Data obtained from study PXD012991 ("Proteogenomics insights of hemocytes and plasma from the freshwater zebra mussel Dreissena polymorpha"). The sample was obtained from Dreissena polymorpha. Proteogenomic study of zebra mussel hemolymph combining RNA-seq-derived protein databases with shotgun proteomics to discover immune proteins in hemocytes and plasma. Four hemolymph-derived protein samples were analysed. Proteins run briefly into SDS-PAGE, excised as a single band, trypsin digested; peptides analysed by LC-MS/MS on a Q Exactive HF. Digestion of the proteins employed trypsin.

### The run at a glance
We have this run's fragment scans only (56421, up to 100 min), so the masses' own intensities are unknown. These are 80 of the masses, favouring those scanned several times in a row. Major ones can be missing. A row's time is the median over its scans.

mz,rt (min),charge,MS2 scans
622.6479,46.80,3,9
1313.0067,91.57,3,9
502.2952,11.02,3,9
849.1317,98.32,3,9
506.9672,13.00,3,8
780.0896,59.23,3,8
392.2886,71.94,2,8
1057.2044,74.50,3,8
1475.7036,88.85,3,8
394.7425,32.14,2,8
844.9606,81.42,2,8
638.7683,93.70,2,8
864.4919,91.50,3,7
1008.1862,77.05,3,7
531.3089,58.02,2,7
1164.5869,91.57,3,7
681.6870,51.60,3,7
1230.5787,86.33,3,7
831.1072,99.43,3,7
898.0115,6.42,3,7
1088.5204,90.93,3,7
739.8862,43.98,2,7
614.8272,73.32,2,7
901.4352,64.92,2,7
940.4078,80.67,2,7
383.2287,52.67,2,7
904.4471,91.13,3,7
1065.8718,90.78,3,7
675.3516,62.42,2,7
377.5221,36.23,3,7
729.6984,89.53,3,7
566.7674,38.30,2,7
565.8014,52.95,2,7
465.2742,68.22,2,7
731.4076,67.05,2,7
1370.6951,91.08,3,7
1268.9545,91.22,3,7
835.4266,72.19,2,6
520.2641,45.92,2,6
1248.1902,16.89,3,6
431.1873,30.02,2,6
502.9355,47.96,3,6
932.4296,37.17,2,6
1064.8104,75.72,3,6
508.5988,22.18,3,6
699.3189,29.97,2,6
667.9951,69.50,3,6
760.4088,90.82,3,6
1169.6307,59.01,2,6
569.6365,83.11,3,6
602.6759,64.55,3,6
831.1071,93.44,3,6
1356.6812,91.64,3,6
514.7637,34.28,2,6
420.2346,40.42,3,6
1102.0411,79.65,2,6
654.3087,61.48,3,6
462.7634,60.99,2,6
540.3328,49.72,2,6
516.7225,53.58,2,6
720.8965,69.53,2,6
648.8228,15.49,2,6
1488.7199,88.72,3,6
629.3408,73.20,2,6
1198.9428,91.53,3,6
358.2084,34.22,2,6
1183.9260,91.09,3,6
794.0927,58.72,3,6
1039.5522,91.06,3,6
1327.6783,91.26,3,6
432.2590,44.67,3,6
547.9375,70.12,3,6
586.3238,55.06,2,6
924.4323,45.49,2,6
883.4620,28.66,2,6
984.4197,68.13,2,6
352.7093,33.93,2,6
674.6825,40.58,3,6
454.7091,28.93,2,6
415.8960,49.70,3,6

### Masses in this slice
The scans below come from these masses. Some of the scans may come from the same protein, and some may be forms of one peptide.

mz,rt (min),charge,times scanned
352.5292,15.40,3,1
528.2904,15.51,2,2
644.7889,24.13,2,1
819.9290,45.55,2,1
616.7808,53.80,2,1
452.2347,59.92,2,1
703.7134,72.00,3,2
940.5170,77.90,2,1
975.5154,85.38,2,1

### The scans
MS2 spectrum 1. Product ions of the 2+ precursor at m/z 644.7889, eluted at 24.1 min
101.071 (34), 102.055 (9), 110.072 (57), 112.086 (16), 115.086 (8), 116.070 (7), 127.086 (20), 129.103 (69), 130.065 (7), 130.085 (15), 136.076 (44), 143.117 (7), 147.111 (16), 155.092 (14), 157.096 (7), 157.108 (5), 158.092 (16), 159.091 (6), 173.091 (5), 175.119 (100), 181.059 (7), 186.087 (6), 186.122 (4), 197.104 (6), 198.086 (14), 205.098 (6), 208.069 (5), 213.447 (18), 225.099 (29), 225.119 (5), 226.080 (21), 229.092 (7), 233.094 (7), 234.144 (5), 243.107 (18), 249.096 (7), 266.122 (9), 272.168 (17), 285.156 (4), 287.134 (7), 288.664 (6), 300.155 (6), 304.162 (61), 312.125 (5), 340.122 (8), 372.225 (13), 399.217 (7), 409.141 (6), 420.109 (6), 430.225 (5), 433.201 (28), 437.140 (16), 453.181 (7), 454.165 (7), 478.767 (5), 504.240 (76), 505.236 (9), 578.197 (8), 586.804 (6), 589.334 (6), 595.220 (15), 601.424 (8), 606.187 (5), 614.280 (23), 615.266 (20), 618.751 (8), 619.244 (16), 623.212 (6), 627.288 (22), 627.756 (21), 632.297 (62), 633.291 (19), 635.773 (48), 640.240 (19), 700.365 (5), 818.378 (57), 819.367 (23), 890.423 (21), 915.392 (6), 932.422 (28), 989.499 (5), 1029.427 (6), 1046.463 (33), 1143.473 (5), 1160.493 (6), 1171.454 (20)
Assigned peaks:
175.119  y1 +R
304.162  y2 +E
433.201  y3 +E
504.240  y4 +A
632.297  y5 +Q
818.378  y6 +W
932.422  y7 +N
1046.463  y8 +N
1160.493  y9 +N
243.107  b2 +QN
157.108  y1-H2O
158.092  y1-NH3
287.134  y2-NH3
614.280  y5-H2O
615.266  y5-NH3
915.392  y7-NH3
1029.427  y8-NH3
1143.473  y9-NH3
225.099  b2-H2O
226.080  b2-NH3
340.122  b3-NH3
453.181  b4-H2O
454.165  b4-NH3
640.240  b5-NH3
101.071  a1
635.773  parent-H2O 2+
229.092  NN internal
102.055  imm E
112.086  imm R-NH3
159.091  imm W
Likeliest peptide: QNNNWQAEER
Confidence: 0.99

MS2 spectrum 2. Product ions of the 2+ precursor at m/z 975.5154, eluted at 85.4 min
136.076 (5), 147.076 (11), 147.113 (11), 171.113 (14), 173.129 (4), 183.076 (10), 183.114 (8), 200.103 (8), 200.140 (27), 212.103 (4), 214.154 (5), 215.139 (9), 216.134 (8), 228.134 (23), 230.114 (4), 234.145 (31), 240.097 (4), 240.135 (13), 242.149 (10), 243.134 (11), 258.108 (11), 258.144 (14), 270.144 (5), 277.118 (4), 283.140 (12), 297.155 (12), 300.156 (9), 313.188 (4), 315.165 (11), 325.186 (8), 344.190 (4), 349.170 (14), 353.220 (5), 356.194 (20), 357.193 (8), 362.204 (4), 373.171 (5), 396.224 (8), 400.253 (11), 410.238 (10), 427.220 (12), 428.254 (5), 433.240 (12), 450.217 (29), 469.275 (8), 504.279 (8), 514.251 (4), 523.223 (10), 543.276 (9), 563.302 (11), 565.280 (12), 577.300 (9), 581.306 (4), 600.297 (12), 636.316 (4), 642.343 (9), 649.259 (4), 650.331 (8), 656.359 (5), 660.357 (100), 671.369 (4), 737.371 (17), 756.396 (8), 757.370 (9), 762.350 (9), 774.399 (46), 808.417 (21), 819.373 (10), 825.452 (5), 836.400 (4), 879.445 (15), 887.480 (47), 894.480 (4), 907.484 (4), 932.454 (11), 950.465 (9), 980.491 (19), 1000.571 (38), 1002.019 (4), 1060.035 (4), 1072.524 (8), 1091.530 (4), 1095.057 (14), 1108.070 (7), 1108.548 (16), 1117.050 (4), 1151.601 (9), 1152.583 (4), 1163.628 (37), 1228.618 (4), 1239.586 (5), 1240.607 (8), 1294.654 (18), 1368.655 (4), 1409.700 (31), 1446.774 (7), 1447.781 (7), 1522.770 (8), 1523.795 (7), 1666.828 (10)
Assigned peaks:
147.113  y1 +K
234.145  y2 +S
349.170  y3 +D
450.217  y4 +T
563.302  y5 +I
660.357  y6 +P
774.399  y7 +N
887.480  y8 +L
1000.571  y9 +I
1163.628  y10 +Y
1294.654  y11 +M
1409.700  y12 +D
1522.770  y13 +L
1666.828  y15 +GS
171.113  b2 +IG
428.254  b5 +IGS
656.359  b7 +LD
950.465  b9 +MY
216.134  y2-H2O
642.343  y6-H2O
756.396  y7-H2O
757.370  y7-NH3
410.238  b5-H2O
932.454  b9-H2O
400.253  a5
200.140  LN-CO internal
212.103  NP internal
215.139  IT internal
228.134  LN internal
240.135  IGS-H2O internal
258.144  IGS internal
315.165  GIGS internal
325.186  LNP internal
373.171  GSLD internal
427.220  PITD internal
504.279  YILN internal
514.251  PITDS internal
523.223  LDMY internal
136.076  imm Y
Likeliest peptide: IGIGSLDMYILNPITDSK
Confidence: 0.99

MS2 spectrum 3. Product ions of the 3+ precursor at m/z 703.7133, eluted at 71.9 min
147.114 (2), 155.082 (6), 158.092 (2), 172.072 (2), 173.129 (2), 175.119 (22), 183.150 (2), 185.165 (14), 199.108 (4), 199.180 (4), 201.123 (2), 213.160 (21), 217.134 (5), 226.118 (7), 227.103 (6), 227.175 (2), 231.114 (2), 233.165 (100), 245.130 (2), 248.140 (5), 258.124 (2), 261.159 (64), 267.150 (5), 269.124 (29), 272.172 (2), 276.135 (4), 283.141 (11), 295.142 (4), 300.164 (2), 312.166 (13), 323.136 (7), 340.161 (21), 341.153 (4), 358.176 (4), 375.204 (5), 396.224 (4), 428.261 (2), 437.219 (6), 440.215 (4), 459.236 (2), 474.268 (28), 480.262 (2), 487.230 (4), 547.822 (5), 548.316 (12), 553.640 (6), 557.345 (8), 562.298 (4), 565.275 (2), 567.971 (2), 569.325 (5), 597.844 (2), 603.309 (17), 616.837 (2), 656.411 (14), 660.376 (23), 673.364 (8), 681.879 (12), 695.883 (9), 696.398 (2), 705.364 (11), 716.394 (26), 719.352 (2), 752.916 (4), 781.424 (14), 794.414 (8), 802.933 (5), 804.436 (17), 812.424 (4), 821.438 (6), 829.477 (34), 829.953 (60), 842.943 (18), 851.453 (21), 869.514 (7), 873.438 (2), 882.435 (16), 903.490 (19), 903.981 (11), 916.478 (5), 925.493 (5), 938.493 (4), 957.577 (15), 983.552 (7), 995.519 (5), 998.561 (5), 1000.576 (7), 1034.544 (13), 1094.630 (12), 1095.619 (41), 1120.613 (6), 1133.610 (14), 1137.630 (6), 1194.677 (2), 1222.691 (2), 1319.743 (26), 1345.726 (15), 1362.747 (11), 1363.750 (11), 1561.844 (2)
Assigned peaks:
175.119  y1 +R
474.268  y4 +GLE
603.309  y5 +E
716.394  y6 +L
829.477  y7 +I
957.577  y8 +K
1094.630  y9 +H
547.822  y9 2+
1222.691  y10 +Q
1319.743  y11 +P
660.376  y11 2+
752.916  y13 2+ +NA
1561.844  y14 +G
781.424  y14 2+
829.953  y15 2+ +P
553.640  y15 3+
719.352  b6
903.490  b16 2+
158.092  y1-NH3
821.438  y15-NH3 2+
269.124  PGN internal
283.141  NAP internal
340.161  PGNA internal
565.275  PGNAPQ internal
Likeliest peptide: (carb)-IFFPGNAPQHKILEGLER
Confidence: 0.55

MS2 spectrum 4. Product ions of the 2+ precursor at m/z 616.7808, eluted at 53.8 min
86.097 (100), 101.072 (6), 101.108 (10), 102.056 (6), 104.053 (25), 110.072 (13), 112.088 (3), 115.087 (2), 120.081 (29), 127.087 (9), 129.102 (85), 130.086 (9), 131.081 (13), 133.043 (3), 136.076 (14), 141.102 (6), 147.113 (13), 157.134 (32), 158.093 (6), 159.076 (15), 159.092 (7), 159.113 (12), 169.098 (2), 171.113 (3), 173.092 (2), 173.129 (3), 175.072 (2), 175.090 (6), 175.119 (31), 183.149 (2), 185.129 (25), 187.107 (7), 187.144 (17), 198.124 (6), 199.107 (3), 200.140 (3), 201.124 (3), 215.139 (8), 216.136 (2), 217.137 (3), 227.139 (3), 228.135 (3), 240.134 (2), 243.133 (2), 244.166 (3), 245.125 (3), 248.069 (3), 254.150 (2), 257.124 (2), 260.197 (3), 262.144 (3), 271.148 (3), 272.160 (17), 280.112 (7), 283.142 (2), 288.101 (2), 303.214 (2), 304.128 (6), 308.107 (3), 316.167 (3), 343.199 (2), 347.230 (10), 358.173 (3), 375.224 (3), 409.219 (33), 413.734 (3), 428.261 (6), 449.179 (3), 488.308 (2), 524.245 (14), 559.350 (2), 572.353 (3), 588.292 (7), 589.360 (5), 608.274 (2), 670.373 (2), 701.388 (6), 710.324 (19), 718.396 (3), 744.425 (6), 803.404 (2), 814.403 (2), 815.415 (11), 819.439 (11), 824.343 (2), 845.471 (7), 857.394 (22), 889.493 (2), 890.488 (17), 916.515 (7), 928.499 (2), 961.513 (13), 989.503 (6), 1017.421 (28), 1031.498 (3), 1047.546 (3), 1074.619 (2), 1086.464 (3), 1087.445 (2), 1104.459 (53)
Assigned peaks:
175.119  y1 +R
409.219  y3 +FS
524.245  y4 +D
710.324  y5 +W
857.394  y6 +F
1017.421  y7 +C(cam)
1104.459  y8 +S
216.136  b2 +KS
824.343  b6
158.093  y1-NH3
245.125  y2-NH3
1087.445  y8-NH3
198.124  b2-H2O
199.107  b2-NH3
101.108  a1
608.274  parent-NH3 2+
449.179  FWD internal
112.088  imm R-NH3
120.081  imm F
133.043  imm C(cam)
159.092  imm W
Likeliest peptide: KSC(cam)FWDFSR
Confidence: 0.99
Probable second peptide in the scan: SALAATEELSIK/2 at m/z 616.84, with y1 147.113, b2 159.076, y2 260.197, b3 272.160, b4 343.199, y3 347.230, y5 589.360, y6 718.396, y8 890.488

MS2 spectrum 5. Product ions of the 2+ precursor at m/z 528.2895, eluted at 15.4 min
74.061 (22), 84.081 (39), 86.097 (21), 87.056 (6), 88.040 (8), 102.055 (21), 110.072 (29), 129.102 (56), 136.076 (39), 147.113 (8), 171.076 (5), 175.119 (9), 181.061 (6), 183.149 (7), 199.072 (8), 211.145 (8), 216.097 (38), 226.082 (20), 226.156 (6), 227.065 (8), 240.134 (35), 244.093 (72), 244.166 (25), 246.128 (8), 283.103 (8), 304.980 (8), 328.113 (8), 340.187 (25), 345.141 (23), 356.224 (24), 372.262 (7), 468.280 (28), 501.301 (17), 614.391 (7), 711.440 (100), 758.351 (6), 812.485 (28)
Assigned peaks:
147.113  y1 +K
244.166  y2 +P
372.262  y3 +K
501.301  y4 +E
614.391  y5 +I
711.440  y6 +P
356.224  y6 2+
812.485  y7 +T
244.093  b2 +NE
345.141  b3 +T
129.102  y1-H2O
226.156  y2-H2O
226.082  b2-H2O
227.065  b2-NH3
328.113  b3-NH3
87.056  a1
216.097  a2
183.149  PI-CO internal
211.145  PI internal
340.187  PIE internal
468.280  PIEK internal
74.061  imm T
84.081  imm K-NH3
86.097  imm L/I
102.055  imm E
Likeliest peptide: NETPIEKPK
Confidence: 0.99

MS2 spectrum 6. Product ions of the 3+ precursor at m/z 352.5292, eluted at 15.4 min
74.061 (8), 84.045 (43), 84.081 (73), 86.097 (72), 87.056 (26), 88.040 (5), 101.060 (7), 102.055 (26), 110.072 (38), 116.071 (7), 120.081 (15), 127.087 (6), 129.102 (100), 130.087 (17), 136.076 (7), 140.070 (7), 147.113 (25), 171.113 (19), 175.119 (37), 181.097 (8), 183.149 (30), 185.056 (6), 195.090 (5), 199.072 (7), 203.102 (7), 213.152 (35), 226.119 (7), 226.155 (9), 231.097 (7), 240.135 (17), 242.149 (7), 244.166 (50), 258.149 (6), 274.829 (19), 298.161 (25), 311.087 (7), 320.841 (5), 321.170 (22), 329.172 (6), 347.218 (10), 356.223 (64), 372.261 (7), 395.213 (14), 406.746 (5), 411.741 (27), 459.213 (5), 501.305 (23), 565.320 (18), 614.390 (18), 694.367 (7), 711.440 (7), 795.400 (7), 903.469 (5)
The same neutral mass as scan 5, at another charge and at about the same time. The peaks in common include that scan's y1, y2, y3, y4, y5, y6 and y6 2+.
Assigned peaks:
147.113  y1 +K
74.061  y1 2+
244.166  y2 +P
372.261  y3 +K
501.305  y4 +E
614.390  y5 +I
711.440  y6 +P
356.223  y6 2+
406.746  y7 2+ +T
129.102  y1-H2O
130.087  y1-NH3
226.155  y2-H2O
242.149  y4-H2O 2+
347.218  y6-H2O 2+
795.400  b7-NH3
87.056  a1
84.045  imm E-H2O
84.081  imm K-NH3
86.097  imm L/I
102.055  imm E
Likeliest peptide: NETPIEKPK
Confidence: 0.99

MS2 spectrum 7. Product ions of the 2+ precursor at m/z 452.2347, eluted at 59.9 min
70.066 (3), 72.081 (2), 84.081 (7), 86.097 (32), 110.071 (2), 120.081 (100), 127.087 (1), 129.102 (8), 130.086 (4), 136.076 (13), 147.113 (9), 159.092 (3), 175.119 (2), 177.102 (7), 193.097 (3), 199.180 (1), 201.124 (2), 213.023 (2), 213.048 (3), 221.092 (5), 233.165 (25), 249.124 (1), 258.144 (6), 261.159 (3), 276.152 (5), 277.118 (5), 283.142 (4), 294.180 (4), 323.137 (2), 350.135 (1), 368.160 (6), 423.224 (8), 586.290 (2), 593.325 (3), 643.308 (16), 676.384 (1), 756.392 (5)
Assigned peaks:
147.113  y1 +K
276.152  y2 +E
423.224  y3 +F
586.290  y4 +Y
643.308  y5 +G
756.392  y6 +L
261.159  b2 +FL
129.102  y1-H2O
130.086  y1-NH3
258.144  y2-H2O
233.165  a2
193.097  GY-CO internal
221.092  GY internal
249.124  FE-CO internal
277.118  FE internal
368.160  GYF internal
84.081  imm K-NH3
86.097  imm L/I
120.081  imm F
136.076  imm Y
Likeliest peptide: FLGYFEK
Confidence: 0.99

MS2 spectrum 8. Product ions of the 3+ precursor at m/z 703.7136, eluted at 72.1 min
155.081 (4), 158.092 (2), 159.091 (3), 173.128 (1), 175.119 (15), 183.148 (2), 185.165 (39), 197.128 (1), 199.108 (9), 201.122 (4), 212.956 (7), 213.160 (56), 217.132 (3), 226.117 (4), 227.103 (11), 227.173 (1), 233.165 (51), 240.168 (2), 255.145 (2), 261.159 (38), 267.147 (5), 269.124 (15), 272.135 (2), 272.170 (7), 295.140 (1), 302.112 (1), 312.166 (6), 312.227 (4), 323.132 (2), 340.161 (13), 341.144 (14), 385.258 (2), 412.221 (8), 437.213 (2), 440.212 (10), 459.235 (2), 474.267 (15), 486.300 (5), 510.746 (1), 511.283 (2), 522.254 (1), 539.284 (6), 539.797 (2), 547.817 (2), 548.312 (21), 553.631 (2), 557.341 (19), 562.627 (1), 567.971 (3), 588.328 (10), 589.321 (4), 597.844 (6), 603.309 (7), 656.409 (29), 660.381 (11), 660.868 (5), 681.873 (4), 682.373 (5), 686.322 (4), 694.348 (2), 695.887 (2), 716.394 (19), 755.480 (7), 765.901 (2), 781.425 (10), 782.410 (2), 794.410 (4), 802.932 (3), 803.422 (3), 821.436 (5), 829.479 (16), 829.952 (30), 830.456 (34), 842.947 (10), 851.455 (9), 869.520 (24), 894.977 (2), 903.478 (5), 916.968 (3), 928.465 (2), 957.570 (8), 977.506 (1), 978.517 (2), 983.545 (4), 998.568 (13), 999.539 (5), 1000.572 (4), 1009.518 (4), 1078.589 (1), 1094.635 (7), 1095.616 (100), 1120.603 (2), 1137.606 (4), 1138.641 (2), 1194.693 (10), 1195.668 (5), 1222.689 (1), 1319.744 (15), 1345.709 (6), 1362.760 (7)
Assigned peaks: no assignments
Likeliest peptide: none found

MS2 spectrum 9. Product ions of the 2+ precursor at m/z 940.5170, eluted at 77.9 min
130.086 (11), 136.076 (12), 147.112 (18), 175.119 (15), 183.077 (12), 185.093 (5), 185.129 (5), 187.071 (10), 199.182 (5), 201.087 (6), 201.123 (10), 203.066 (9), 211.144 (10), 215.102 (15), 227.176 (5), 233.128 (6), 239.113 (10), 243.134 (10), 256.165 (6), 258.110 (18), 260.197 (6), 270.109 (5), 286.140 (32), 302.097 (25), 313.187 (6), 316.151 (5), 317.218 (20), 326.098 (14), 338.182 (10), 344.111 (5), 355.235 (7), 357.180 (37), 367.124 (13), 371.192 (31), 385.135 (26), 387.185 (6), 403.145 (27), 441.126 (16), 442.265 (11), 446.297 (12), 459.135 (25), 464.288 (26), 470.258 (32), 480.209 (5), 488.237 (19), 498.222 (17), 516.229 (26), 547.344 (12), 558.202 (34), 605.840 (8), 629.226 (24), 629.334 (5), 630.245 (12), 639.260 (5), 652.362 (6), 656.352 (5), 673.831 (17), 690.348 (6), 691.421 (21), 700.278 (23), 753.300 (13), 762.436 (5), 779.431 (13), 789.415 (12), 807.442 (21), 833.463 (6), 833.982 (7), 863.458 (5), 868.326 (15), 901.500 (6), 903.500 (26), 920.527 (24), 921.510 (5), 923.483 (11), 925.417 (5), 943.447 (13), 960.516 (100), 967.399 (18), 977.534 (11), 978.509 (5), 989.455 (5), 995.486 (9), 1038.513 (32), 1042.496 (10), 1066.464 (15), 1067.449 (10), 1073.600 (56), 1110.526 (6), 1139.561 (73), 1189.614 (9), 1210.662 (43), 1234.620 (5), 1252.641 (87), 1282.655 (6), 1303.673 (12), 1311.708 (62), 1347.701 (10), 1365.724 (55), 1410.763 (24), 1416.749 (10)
Assigned peaks:
147.112  y1 +K
260.197  y2 +L
317.218  y3 +G
464.288  y4 +F
691.421  y6 +NL
903.500  y8 +PD
960.516  y9 +G
1073.600  y10 +L
1210.662  y11 +H
605.840  y11 2+
1311.708  y12 +T
656.352  y12 2+
1410.763  y13 +V
762.436  y14 2+ +L
833.463  y16 2+ +AA
215.102  b2 +VD
286.140  b3 +A
357.180  b4 +A
470.258  b5 +L
807.442  b8 +VTH
920.527  b9 +L
977.534  b10 +G
1189.614  b12 +PD
1303.673  b13 +N
1416.749  b14 +L
130.086  y1-NH3
652.362  b7-H2O
789.415  b8-H2O
442.265  a5
256.165  AAL internal
258.110  DAA internal
270.109  GPD internal
338.182  VTH internal
355.235  AALV internal
371.192  DAAL internal
Likeliest peptide: VDAALVTHLGPDNLFGLK
Confidence: 0.99

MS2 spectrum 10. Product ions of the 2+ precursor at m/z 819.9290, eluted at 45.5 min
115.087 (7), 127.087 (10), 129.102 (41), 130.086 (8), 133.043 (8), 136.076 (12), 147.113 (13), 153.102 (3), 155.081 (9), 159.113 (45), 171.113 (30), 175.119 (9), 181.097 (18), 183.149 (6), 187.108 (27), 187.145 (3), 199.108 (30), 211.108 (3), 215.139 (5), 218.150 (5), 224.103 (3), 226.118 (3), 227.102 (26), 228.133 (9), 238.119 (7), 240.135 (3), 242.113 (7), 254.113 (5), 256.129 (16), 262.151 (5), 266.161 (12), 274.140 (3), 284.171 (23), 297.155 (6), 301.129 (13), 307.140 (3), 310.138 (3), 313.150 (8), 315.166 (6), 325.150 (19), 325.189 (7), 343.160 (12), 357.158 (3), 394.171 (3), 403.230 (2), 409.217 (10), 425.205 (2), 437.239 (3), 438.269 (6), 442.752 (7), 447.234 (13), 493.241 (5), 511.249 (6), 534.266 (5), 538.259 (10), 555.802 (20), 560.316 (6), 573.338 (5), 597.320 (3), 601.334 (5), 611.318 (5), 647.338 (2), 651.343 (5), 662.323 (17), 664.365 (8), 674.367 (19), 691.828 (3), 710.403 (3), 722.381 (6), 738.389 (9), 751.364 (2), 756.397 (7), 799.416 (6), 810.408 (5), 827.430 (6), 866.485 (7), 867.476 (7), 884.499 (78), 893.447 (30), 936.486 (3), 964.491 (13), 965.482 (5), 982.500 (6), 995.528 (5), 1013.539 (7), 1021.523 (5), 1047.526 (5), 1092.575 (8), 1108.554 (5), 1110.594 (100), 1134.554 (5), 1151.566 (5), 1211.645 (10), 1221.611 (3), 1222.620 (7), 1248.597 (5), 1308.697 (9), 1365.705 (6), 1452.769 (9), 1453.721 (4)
Assigned peaks:
147.113  y1 +K
284.171  y2 +H
447.234  y3 +Y
560.316  y4 +L
674.367  y5 +N
884.499  y7 +PI
442.752  y7 2+
1013.539  y8 +E
1110.594  y9 +P
555.802  y9 2+
1211.645  y10 +T
1308.697  y11 +P
1365.705  y12 +G
187.108  b2 +SV
274.140  b3 +S
965.482  b10
129.102  y1-H2O
130.086  y1-NH3
266.161  y2-H2O
867.476  y7-NH3
995.528  y8-H2O
1092.575  y9-H2O
597.320  y10-H2O 2+
256.129  b3-H2O
313.150  b4-H2O
511.249  b6-H2O
159.113  a2
127.087  GP-CO internal
155.081  GP internal
171.113  PT-CO internal
181.097  PT-H2O internal
199.108  PT internal
224.103  SGP-H2O internal
227.102  PE internal
228.133  IN internal
242.113  SGP internal
301.129  YH internal
325.189  PIN internal
343.160  SGPT internal
425.205  PTPE internal
437.239  PEPI internal
438.269  PINL internal
601.334  PINLY internal
664.365  PEPINL internal
738.389  PINLYH internal
136.076  imm Y
Likeliest peptide: SVSGPTPEPINLYHK
Confidence: 0.99

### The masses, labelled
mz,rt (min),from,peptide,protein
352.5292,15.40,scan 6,NETPIEKPK,Microtubule-associated protein futsch (A0A9D4H9P8)
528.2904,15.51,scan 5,NETPIEKPK,Microtubule-associated protein futsch (A0A9D4H9P8)
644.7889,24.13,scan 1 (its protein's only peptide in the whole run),QNNNWQAEER,Galectin (A0A9D4K1I6) (rests on one peptide)
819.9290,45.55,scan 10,SVSGPTPEPINLYHK,Microtubule-associated protein futsch (A0A9D4H9P8)
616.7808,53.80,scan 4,KSC(cam)FWDFSR,Microtubule-associated protein futsch (A0A9D4H9P8)
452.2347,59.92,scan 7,FLGYFEK,Glutathione S-transferase (A0A9D4S7Y8)
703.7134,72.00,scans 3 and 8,(carb)-IFFPGNAPQHKILEGLER (uncertain),"Microtubule-associated protein futsch (A0A9D4H9P8), if the peptide is right"
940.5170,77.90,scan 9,VDAALVTHLGPDNLFGLK,Microtubule-associated protein futsch (A0A9D4H9P8)
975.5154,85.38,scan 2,IGIGSLDMYILNPITDSK,Microtubule-associated protein futsch (A0A9D4H9P8)

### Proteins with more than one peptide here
- Scans 2, 4, 5, 6, 9 and 10: 5 peptides of Microtubule-associated protein futsch (DPMN_103399, A0A9D4H9P8). These scans cover residues 235-243, 248-265, 333-365 and 476-484 of its 1631 residues. Scan 3 may belong here too.